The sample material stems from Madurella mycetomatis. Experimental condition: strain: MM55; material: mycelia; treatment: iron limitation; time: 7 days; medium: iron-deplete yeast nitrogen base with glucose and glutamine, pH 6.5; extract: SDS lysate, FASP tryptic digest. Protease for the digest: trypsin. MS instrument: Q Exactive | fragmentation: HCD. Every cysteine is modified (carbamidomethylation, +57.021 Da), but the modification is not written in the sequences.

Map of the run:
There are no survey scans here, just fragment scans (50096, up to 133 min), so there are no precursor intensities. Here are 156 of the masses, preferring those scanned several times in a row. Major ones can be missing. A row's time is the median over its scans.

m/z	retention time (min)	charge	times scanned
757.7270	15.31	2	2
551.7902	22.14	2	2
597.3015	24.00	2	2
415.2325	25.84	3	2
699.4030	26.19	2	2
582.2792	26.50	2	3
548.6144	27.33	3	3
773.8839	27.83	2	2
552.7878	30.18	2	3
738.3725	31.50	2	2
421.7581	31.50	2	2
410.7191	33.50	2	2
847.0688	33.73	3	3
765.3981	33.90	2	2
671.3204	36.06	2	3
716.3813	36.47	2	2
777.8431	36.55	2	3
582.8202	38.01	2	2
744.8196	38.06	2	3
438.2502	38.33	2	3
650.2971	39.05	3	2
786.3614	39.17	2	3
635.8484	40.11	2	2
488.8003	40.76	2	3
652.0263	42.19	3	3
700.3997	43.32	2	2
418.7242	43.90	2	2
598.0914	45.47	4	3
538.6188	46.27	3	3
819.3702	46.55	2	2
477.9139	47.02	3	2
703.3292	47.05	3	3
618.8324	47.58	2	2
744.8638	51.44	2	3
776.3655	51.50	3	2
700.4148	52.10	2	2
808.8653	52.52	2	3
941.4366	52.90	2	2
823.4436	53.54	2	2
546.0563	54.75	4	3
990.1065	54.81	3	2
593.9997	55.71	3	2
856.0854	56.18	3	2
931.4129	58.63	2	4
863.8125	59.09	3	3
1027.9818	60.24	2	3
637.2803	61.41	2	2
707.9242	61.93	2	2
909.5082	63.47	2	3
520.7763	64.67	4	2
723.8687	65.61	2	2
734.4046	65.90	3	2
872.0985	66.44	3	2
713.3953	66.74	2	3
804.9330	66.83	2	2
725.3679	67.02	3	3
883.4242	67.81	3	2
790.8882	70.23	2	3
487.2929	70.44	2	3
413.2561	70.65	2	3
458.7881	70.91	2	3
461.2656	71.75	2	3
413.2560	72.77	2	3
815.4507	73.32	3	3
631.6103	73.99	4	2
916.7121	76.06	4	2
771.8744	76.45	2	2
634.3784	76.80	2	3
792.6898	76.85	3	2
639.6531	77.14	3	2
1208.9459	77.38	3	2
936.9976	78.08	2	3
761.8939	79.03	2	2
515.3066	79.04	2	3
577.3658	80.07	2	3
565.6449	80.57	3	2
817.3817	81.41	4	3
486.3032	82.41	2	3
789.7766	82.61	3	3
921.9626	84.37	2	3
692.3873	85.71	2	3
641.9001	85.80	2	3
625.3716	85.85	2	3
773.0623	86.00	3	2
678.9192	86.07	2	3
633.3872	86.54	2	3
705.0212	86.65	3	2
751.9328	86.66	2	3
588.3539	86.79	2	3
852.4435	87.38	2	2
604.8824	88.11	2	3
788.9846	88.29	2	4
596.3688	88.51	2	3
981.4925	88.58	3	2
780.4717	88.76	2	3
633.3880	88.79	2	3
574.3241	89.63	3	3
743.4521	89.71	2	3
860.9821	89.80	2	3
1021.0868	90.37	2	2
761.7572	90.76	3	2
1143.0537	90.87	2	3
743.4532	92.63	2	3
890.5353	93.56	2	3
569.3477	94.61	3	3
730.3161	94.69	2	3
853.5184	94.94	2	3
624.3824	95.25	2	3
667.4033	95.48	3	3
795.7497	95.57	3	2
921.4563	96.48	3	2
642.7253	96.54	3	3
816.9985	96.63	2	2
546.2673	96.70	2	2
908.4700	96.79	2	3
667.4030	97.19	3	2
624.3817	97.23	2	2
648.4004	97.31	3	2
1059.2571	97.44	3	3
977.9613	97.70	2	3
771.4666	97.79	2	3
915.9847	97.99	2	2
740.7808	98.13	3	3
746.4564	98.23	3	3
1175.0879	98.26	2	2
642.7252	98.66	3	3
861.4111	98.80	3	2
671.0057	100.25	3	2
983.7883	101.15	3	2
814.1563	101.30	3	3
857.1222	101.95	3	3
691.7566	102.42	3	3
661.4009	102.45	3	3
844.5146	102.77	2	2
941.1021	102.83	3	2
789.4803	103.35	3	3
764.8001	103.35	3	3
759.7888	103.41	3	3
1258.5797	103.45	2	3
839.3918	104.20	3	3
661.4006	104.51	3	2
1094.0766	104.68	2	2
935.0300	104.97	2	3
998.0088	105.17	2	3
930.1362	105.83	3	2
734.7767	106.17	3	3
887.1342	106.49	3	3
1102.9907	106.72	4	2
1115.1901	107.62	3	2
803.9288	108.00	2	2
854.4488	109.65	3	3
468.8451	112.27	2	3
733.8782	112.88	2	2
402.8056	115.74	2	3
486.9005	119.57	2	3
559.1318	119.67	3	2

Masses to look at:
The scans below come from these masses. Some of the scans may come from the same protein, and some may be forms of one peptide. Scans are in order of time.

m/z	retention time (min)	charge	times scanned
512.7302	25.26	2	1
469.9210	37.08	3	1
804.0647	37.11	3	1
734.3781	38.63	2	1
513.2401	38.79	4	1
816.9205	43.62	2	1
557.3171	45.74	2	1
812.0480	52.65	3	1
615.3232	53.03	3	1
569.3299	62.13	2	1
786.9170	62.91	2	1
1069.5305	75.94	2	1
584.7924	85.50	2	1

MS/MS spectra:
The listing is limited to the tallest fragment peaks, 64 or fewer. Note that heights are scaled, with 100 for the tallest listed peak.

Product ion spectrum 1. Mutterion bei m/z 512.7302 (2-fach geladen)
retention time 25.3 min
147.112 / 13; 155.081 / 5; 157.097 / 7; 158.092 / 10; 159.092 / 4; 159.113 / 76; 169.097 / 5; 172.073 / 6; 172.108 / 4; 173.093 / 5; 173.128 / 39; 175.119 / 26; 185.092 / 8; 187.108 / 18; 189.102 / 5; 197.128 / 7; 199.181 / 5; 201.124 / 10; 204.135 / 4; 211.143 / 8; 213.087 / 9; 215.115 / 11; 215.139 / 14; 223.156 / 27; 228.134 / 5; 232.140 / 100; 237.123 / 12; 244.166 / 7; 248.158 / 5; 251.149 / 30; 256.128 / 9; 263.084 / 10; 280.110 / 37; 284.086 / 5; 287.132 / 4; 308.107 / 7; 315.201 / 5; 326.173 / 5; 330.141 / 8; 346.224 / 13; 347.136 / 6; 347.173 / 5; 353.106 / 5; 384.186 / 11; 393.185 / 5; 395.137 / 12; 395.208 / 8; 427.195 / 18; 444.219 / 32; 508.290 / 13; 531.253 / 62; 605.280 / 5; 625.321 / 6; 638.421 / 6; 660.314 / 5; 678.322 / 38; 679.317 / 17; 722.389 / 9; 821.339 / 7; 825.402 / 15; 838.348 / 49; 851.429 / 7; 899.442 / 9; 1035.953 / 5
Fragment ions: 175.119 is y1+ +R, 232.140 is y2+ +G, 347.173 is y3+ +D, 444.219 is y4+ +P, 531.253 is y5+ +S, 678.322 is y6+ +F, 838.348 is y7+ +C, 187.108 is b2+ +SV, 347.136 is b3+ +C, 158.092 is y1-NH3+, 215.115 is y2-NH3+, 330.141 is y3-NH3+, 427.195 is y4-NH3+, 660.314 is y6-H2O+, 169.097 is b2-H2O+, 159.113 is a2+, 157.097 is internal-SP-CO, 185.092 is internal-SP, 213.087 is internal-PD, 280.110 is internal-CF-CO, 308.107 is internal-CF, 395.137 is internal-CFS
Putative peptide: SVCFSPDGR - confident, 99%
Source protein: Transcriptional repressor rco-1 (MMYC01_210377, A0A175VNY6)

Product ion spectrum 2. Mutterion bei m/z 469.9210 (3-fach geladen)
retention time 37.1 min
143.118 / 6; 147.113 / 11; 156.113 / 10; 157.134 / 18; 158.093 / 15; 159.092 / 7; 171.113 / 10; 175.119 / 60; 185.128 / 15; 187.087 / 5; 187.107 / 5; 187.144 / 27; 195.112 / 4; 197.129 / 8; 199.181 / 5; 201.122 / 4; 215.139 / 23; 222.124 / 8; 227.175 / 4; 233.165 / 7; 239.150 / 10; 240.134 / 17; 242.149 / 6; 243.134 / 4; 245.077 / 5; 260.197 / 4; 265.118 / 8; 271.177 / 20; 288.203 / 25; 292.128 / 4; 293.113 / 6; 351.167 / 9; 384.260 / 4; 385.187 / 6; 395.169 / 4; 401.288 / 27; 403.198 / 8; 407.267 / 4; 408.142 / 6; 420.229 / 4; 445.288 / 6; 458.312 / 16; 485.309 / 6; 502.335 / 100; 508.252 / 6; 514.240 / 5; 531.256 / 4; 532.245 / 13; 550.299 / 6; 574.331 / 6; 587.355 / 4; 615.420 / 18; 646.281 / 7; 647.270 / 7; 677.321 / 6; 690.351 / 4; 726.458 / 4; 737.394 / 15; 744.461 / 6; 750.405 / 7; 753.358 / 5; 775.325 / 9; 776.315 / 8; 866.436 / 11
Fragment ions: 175.119 is y1+ +R, 288.203 is y2+ +L, 401.288 is y3+ +L, 502.335 is y4+ +T, 615.420 is y5+ +I, 744.461 is y6+ +E, 420.229 is b3+ +QKY, 158.093 is y1-NH3+, 271.177 is y2-NH3+, 384.260 is y3-NH3+, 485.309 is y4-NH3+, 726.458 is y6-H2O+, 239.150 is b2-H2O+, 240.134 is b2-NH3+, 403.198 is b3-NH3+, 531.256 is b4-H2O+, 532.245 is b4-NH3+, 646.281 is b5-H2O+, 647.270 is b5-NH3+, 775.325 is b6-H2O+, 776.315 is b6-NH3+, 187.144 is internal-IT-CO, 197.129 is internal-IT-H2O, 199.181 is internal-LL-CO, 215.139 is internal-IT, 227.175 is internal-LL, 243.134 is internal-EI, 245.077 is internal-ED, 265.118 is internal-YE-CO, 293.113 is internal-YE, 408.142 is internal-YED
Putative peptide: QKYEDEITLLR - confident, 99%
Source protein: Transcriptional repressor rco-1 (MMYC01_210377, A0A175VNY6)

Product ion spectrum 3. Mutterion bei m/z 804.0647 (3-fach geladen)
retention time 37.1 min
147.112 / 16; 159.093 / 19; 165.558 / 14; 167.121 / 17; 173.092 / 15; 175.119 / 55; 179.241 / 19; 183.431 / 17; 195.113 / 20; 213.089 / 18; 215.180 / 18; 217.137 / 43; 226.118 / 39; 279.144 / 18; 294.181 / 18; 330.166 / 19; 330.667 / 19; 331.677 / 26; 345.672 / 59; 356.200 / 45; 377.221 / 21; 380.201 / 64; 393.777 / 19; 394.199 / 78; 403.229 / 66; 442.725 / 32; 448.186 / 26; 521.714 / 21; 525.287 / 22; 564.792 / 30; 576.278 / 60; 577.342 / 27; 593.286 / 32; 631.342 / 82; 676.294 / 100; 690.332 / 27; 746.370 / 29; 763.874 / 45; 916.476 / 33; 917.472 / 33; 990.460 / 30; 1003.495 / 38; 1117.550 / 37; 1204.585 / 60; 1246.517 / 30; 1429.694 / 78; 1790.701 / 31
Fragment ions: 175.119 is y1+ +R, 403.229 is y3+ +VE, 631.342 is y5+ +LD, 746.370 is y6+ +D, 916.476 is y8+ +LG, 1003.495 is y9+ +S, 1117.550 is y10+ +N, 1204.585 is y11+ +S, 1429.694 is y13+ +PQ, 763.874 is y14++ +P, 593.286 is b5+, 690.332 is b6+ +P, 345.672 is b6++, 394.199 is b7++ +P, 442.725 is b8++ +P, 195.113 is internal-PP, 226.118 is internal-PQ, 917.472 is y8+ iso1
Putative peptide: MVQHPPPPPPQSNSLGDLDVER - confident, 99%
Source protein: Transcriptional repressor rco-1 (MMYC01_210377, A0A175VNY6)

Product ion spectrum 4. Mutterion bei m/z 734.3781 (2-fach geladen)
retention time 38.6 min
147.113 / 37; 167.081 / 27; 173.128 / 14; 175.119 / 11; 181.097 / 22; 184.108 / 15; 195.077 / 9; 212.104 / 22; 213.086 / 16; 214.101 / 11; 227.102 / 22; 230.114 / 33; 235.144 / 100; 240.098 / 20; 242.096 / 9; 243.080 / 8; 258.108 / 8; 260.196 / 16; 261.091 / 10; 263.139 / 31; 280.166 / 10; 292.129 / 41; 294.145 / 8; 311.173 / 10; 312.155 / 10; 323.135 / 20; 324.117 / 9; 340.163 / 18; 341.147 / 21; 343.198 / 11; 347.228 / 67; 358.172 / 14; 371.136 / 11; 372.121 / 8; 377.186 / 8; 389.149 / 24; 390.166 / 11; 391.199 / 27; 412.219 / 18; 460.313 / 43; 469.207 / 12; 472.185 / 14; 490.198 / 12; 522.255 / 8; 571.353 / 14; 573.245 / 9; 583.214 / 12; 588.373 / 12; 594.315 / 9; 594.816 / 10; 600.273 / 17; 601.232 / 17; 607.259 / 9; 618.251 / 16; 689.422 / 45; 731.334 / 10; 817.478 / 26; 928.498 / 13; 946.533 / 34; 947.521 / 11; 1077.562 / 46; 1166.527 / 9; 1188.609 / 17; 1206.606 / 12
Fragment ions: 147.113 is y1+ +K, 260.196 is y2+ +L, 347.228 is y3+ +S, 460.313 is y4+ +I, 588.373 is y5+ +Q, 689.422 is y6+ +T, 817.478 is y7+ +Q, 946.533 is y8+ +E, 1077.562 is y9+ +M, 263.139 is b2+ +VY, 391.199 is b3+ +Q, 571.353 is y5-NH3+, 928.498 is y8-H2O+, 1188.609 is y10-NH3+, 594.315 is y10-H2O++, 235.144 is a2+, 212.104 is internal-QT-H2O, 230.114 is internal-QT, 240.098 is internal-EQ-H2O, 243.080 is internal-ME-H2O, 258.108 is internal-EQ, 261.091 is internal-ME, 292.129 is internal-YQ, 340.163 is internal-QTQ-H2O, 343.198 is internal-TQI, 358.172 is internal-QTQ, 371.136 is internal-QME-H2O, 389.149 is internal-QME, 490.198 is internal-MEQT, 594.816 is y10-H2O++ iso1
Putative peptide: VYQMEQTQISLK - confident, 99%
Source protein: Transcriptional repressor rco-1 (MMYC01_210377, A0A175VNY6)

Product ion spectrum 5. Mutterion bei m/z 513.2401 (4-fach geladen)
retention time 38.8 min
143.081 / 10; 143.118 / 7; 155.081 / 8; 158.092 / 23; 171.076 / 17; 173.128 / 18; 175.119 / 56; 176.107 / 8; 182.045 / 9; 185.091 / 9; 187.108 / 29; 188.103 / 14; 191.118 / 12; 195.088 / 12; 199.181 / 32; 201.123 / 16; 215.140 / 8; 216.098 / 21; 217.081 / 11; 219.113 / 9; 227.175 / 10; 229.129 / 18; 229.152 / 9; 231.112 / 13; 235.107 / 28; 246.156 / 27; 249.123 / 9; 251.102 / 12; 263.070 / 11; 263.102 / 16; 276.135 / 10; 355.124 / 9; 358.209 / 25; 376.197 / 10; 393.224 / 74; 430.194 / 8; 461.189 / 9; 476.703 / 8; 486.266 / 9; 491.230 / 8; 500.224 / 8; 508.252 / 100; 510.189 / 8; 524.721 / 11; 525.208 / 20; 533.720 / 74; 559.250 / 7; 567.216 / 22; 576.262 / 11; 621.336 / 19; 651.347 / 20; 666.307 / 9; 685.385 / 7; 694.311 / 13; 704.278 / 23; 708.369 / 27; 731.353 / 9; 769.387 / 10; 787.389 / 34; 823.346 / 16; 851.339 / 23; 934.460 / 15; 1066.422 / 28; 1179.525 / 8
Fragment ions: 175.119 is y1+ +R, 246.156 is y2+ +A, 393.224 is y3+ +F, 508.252 is y4+ +D, 621.336 is y5+ +L, 708.369 is y6+ +S, 216.098 is b2+ +NT, 500.224 is b4+ +FH, 694.311 is b6+ +GH, 823.346 is b7+ +E, 533.720 is b9++ +QD, 1179.525 is b10+ +I, 158.092 is y1-NH3+, 229.129 is y2-NH3+, 376.197 is y3-NH3+, 491.230 is y4-NH3+, 524.721 is b9-H2O++, 525.208 is b9-NH3++, 188.103 is a2+, 666.307 is a6+, 173.128 is internal-SL-CO, 191.118 is internal-FA-CO, 195.088 is internal-HG, 201.123 is internal-SL, 219.113 is internal-FA, 231.112 is internal-TF-H2O, 235.107 is internal-DF-CO, 249.123 is internal-TF, 251.102 is internal-YS, 263.102 is internal-DF, 461.189 is internal-HGHE
Putative peptide: NTFHGHEQDIYSLDFAR - confident, 99%
Source protein: Transcriptional repressor rco-1 (MMYC01_210377, A0A175VNY6)

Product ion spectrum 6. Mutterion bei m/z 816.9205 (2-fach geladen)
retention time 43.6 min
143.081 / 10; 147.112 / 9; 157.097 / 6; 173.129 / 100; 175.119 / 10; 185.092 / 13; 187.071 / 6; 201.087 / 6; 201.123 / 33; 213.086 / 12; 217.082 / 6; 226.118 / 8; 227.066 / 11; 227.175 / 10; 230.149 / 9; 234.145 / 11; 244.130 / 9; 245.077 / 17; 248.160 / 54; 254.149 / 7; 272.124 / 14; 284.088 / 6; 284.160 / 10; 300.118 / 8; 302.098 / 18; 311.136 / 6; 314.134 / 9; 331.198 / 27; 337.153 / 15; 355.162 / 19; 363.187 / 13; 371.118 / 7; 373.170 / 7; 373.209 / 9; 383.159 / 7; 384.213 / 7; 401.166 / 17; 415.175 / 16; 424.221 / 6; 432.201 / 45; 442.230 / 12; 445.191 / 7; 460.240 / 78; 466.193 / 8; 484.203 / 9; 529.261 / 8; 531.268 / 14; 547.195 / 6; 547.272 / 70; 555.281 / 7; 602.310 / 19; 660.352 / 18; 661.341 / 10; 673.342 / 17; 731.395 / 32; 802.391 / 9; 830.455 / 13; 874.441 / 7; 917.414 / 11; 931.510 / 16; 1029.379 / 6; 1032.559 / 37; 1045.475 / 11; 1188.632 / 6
Fragment ions: 147.112 is y1+ +K, 248.160 is y2+ +T, 363.187 is y3+ +D, 460.240 is y4+ +P, 547.272 is y5+ +S, 660.352 is y6+ +I, 731.395 is y7+ +A, 830.455 is y8+ +V, 931.510 is y9+ +T, 1032.559 is y10+ +T, 1188.632 is y12+ +GV, 201.123 is b2+ +SI, 445.191 is b4+ +ED, 230.149 is y2-H2O+, 442.230 is y4-H2O+, 529.261 is y5-H2O+, 484.203 is b5-H2O+, 173.129 is a2+, 157.097 is internal-GV, 185.092 is internal-SP, 213.086 is internal-PD, 217.082 is internal-DT, 227.066 is internal-ED-H2O, 245.077 is internal-ED, 272.124 is internal-DGV, 284.088 is internal-EDG-H2O, 300.118 is internal-SPD, 302.098 is internal-EDG, 314.134 is internal-PDT, 373.170 is internal-DGVT, 373.209 is internal-TTVA, 401.166 is internal-EDGV
Putative peptide: SIEDGVTTVAISPDTK - confident, 99%
Source protein: Transcriptional repressor rco-1 (MMYC01_210377, A0A175VNY6)

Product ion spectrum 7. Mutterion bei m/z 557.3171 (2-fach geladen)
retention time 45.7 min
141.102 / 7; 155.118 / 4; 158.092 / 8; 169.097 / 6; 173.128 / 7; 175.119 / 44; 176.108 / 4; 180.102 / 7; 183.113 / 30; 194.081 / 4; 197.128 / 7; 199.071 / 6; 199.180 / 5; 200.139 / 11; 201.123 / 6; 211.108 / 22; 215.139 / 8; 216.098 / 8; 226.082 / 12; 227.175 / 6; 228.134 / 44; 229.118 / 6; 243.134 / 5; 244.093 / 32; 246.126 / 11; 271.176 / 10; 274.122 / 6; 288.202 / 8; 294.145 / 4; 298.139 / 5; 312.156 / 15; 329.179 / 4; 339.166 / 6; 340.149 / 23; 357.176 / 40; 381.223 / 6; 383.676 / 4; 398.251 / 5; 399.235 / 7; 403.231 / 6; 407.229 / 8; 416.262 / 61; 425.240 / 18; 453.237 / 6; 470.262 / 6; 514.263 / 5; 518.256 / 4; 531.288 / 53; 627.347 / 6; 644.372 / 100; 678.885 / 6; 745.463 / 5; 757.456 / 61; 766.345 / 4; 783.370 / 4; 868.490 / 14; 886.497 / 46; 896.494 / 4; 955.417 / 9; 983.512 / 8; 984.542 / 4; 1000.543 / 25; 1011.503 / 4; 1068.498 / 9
Fragment ions: 175.119 is y1+ +R, 288.202 is y2+ +I, 416.262 is y3+ +Q, 531.288 is y4+ +D, 644.372 is y5+ +L, 757.456 is y6+ +L, 886.497 is y7+ +E, 1000.543 is y8+ +N, 228.134 is b2+ +LN, 357.176 is b3+ +E, 470.262 is b4+ +L, 158.092 is y1-NH3+, 271.176 is y2-NH3+, 398.251 is y3-H2O+, 399.235 is y3-NH3+, 514.263 is y4-NH3+, 627.347 is y5-NH3+, 868.490 is y7-H2O+, 983.512 is y8-NH3+, 211.108 is b2-NH3+, 339.166 is b3-H2O+, 340.149 is b3-NH3+, 453.237 is b4-NH3+, 200.139 is a2+, 329.179 is a3+, 199.180 is internal-LL-CO, 201.123 is internal-LD-CO, 215.139 is internal-EL-CO, 216.098 is internal-NE-CO, 226.082 is internal-NE-H2O, 227.175 is internal-LL, 229.118 is internal-LD, 243.134 is internal-EL, 244.093 is internal-NE
Putative peptide: LNELLDQIR - confident, 99%
Source protein: Transcriptional repressor rco-1 (MMYC01_210377, A0A175VNY6)

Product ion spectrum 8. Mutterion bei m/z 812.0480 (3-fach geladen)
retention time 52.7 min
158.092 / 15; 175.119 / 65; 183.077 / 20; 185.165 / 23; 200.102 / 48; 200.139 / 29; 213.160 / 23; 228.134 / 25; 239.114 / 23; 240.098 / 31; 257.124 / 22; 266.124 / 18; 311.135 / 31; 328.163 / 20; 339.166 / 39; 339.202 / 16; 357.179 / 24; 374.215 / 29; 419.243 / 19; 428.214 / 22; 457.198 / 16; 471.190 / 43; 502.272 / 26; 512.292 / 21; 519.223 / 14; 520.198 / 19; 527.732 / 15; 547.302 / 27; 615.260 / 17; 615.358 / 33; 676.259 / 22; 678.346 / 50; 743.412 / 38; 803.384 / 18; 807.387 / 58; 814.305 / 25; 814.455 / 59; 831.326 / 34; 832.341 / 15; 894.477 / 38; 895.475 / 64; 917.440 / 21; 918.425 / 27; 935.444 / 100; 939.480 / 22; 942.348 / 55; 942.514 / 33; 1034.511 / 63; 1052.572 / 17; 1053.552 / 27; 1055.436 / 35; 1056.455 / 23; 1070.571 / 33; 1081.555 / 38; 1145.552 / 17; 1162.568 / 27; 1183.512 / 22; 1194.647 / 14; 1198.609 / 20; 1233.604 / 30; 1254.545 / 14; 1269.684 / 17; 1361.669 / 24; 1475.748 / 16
Fragment ions: 175.119 is y1+ +R, 419.243 is y3+ +MI, 547.302 is y4+ +Q, 678.346 is y5+ +M, 807.387 is y6+ +E, 935.444 is y7+ +Q, 1034.511 is y8+ +V, 1162.568 is y9+ +Q, 1233.604 is y10+ +A, 1361.669 is y11+ +Q, 831.326 is b7+, 158.092 is y1-NH3+, 917.440 is y7-H2O+, 918.425 is y7-NH3+, 1145.552 is y9-NH3+, 676.259 is b6-H2O+, 814.305 is b7-NH3+, 471.190 is b8-H2O++, 1055.436 is b9-NH3+, 527.732 is b9-H2O++, 1183.512 is b10-NH3+, 1254.545 is b11-NH3+, 200.102 is internal-QA, 200.139 is internal-QV-CO, 228.134 is internal-QV, 266.124 is internal-HQ, 328.163 is internal-QAQ, 339.166 is internal-VQE-H2O, 357.179 is internal-VQE
Putative peptide: QSEGYEHQIQAQVQEMQMIR as its M+1 isotope - confident, 98%
Source protein: Transcriptional repressor rco-1 (MMYC01_210377, A0A175VNY6)

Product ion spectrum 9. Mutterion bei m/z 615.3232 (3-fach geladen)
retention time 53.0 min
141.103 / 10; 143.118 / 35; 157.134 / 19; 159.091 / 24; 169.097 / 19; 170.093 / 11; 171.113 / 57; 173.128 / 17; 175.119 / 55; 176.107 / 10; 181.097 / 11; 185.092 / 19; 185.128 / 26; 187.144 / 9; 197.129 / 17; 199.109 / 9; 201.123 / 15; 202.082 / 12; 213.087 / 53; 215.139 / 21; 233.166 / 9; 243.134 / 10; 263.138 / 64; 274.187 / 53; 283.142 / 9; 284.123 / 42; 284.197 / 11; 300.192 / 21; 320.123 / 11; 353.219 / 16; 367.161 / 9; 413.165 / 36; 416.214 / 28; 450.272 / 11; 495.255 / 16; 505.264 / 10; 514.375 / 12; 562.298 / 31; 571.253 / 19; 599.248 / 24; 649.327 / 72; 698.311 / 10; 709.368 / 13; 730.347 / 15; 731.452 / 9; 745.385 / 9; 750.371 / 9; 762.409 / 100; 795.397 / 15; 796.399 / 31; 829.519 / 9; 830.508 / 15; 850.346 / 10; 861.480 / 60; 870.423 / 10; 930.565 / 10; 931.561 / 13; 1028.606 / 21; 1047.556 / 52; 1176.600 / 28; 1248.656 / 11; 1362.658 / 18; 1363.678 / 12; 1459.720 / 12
Fragment ions: 175.119 is y1+ +R, 562.298 is y5+, 649.327 is y6+ +S, 762.409 is y7+ +L, 861.480 is y8+ +V, 1047.556 is y9+ +W, 1176.600 is y10+ +E, 1362.658 is y12+ +DA, 1459.720 is y13+ +P, 171.113 is b2+ +VA, 284.197 is b3+ +L, 745.385 is y7-NH3+, 143.118 is a2+, 284.123 is internal-PDA, 300.192 is internal-VLS, 413.165 is internal-PDAE, 599.248 is internal-PDAEW, 698.311 is internal-PDAEWV, 159.091 is imm(W)
Putative peptide: VALTPDAEWVLSGSKDR - confident, 99%
Source protein: Transcriptional repressor rco-1 (MMYC01_210377, A0A175VNY6)

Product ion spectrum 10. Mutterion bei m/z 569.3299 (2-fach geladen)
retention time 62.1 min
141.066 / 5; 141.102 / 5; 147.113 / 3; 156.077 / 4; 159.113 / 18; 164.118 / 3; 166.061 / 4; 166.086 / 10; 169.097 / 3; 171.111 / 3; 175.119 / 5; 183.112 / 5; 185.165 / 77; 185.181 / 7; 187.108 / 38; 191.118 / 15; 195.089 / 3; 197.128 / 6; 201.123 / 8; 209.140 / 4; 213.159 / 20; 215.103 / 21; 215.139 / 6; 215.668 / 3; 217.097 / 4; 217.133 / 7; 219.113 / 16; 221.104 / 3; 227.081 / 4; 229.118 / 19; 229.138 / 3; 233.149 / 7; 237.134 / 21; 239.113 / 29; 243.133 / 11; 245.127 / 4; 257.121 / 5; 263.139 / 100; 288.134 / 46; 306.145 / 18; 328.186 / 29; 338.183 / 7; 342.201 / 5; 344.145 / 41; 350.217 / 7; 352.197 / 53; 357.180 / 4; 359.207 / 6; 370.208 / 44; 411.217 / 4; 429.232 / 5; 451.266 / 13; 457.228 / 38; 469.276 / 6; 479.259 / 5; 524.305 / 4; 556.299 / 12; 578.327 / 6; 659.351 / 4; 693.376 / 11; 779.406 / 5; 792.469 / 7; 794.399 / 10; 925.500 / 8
Fragment ions: 233.149 is y2+ +TL, 370.208 is y3+ +H, 469.276 is y4+ +V, 925.500 is y8+, 213.159 is b2+ +VL, 328.186 is b3+ +D, 556.299 is b5+ +VE, 215.139 is y2-H2O+, 352.197 is y3-H2O+, 451.266 is y4-H2O+, 185.165 is a2+, 338.183 is internal-VHT, 342.201 is internal-VEL, 344.145 is internal-DVE, 350.217 is internal-LVH, 457.228 is internal-LDVE, 479.259 is internal-ELVH
Putative peptide: VLDVELVHTL - confident, 98%
Source protein: Transcriptional repressor rco-1 (MMYC01_210377, A0A175VNY6)

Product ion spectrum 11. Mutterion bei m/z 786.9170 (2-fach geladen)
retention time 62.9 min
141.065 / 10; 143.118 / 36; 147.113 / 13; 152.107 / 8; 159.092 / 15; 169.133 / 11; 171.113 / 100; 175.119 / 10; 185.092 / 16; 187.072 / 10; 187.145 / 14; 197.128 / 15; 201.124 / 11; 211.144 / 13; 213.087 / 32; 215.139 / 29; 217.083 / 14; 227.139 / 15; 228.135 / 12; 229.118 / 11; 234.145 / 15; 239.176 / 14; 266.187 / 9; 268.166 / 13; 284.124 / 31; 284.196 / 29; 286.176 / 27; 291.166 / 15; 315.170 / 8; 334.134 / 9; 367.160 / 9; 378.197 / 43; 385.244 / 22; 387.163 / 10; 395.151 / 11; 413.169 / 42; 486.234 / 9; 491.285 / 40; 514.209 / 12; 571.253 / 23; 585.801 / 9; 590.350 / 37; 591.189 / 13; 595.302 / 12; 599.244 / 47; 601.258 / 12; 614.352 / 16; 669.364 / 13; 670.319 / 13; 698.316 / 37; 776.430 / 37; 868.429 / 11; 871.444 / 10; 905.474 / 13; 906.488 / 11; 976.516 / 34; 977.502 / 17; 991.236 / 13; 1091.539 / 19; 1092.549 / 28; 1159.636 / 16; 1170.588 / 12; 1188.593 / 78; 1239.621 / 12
Against scan 9, the neutral mass is about 271.13 Da lighter. The peaks in common include scan 9's b2+ and b3+. Moved by the same mass: that scan's y5+ to 291.166 (y3+ here), y6+ to 378.197 (y4+ here), y7+ to 491.285 (y5+ here), y8+ to 590.350 (y6+ here), y9+ to 776.430 (y7+ here).
Fragment ions: 147.113 is y1+ +K, 234.145 is y2+ +S, 291.166 is y3+ +G, 378.197 is y4+ +S, 491.285 is y5+ +L, 590.350 is y6+ +V, 776.430 is y7+ +W, 905.474 is y8+ +E, 976.516 is y9+ +A, 1091.539 is y10+ +D, 1188.593 is y11+ +P, 171.113 is b2+ +VA, 284.196 is b3+ +L, 385.244 is b4+ +T, 1170.588 is y11-H2O+, 585.801 is y11-H2O++, 266.187 is b3-H2O+, 143.118 is a2+, 185.092 is internal-PD-CO, 187.072 is internal-DA, 187.145 is internal-LT-CO, 197.128 is internal-LT-H2O, 201.124 is internal-LS, 213.087 is internal-PD, 215.139 is internal-LT, 268.166 is internal-ALT-H2O, 284.124 is internal-PDA, 286.176 is internal-ALT, 413.169 is internal-PDAE, 486.234 is internal-AEWV, 599.244 is internal-PDAEW, 698.316 is internal-PDAEWV, 159.092 is imm(W)
Putative peptide: VALTPDAEWVLSGSK - confident, 99%
Source protein: Transcriptional repressor rco-1 (MMYC01_210377, A0A175VNY6)

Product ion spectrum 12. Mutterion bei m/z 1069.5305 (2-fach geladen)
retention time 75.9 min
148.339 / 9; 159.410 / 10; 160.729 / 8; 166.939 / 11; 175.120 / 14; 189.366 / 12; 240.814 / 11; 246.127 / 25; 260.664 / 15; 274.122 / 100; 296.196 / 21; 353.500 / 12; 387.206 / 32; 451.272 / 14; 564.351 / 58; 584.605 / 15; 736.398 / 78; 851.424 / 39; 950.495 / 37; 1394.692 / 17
Fragment ions: 175.120 is y1+ +R, 451.272 is y3+ +YI, 564.351 is y4+ +L, 736.398 is y6+ +GD, 851.424 is y7+ +N(+0.98), 950.495 is y8+ +V, 1394.692 is y12+, 274.122 is b2+ +IC, 387.206 is b3+ +I, 246.127 is a2+
Putative peptide: ICILQDESIDVN(+0.98)GDLYIR as its M+1 isotope - leaning, 80%
Source protein: Transcriptional repressor rco-1 (MMYC01_210377, A0A175VNY6), if the peptide is right

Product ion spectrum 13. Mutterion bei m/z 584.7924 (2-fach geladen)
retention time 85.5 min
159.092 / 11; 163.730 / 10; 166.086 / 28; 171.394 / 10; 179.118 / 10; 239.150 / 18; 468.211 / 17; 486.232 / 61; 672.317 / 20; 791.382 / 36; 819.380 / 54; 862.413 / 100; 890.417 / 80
Fragment ions: 166.086 is y1+ +F, 486.232 is b4+, 672.317 is b5+ +W, 819.380 is b6+ +F, 890.417 is b7+ +A, 239.150 is b2-NH3+, 791.382 is a6+, 159.092 is imm(W)
Putative peptide: VRDDWFAIF - confident, 99%
Source protein: Transcriptional repressor rco-1 (MMYC01_210377, A0A175VNY6)

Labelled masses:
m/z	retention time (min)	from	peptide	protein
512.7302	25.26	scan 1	SVCFSPDGR	Transcriptional repressor rco-1 (A0A175VNY6)
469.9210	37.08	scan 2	QKYEDEITLLR	Transcriptional repressor rco-1 (A0A175VNY6)
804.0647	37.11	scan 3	MVQHPPPPPPQSNSLGDLDVER	Transcriptional repressor rco-1 (A0A175VNY6)
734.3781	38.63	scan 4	VYQMEQTQISLK	Transcriptional repressor rco-1 (A0A175VNY6)
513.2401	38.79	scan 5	NTFHGHEQDIYSLDFAR	Transcriptional repressor rco-1 (A0A175VNY6)
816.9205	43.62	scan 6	SIEDGVTTVAISPDTK	Transcriptional repressor rco-1 (A0A175VNY6)
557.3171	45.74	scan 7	LNELLDQIR	Transcriptional repressor rco-1 (A0A175VNY6)
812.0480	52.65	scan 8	QSEGYEHQIQAQVQEMQMIR as its M+1 isotope	Transcriptional repressor rco-1 (A0A175VNY6)
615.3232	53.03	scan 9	VALTPDAEWVLSGSKDR	Transcriptional repressor rco-1 (A0A175VNY6)
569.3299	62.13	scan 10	VLDVELVHTL	Transcriptional repressor rco-1 (A0A175VNY6)
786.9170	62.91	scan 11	VALTPDAEWVLSGSK	Transcriptional repressor rco-1 (A0A175VNY6)
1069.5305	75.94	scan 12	ICILQDESIDVN(+0.98)GDLYIR as its M+1 isotope (uncertain)	Transcriptional repressor rco-1 (A0A175VNY6), if the peptide is right
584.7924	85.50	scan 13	VRDDWFAIF	Transcriptional repressor rco-1 (A0A175VNY6)

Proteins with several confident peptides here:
- Scans 1, 2, 3, 4, 5, 6, 7, 8, 9, 10, 11 and 13: 12 peptides of Transcriptional repressor rco-1 (MMYC01_210377, A0A175VNY6). These scans cover residues 22-30, 39-58, 61-83, 244-265, 273-281, 288-297, 342-350, 373-389, 418-433 and 524-540 of its 600 residues. Scan 12 may belong here too.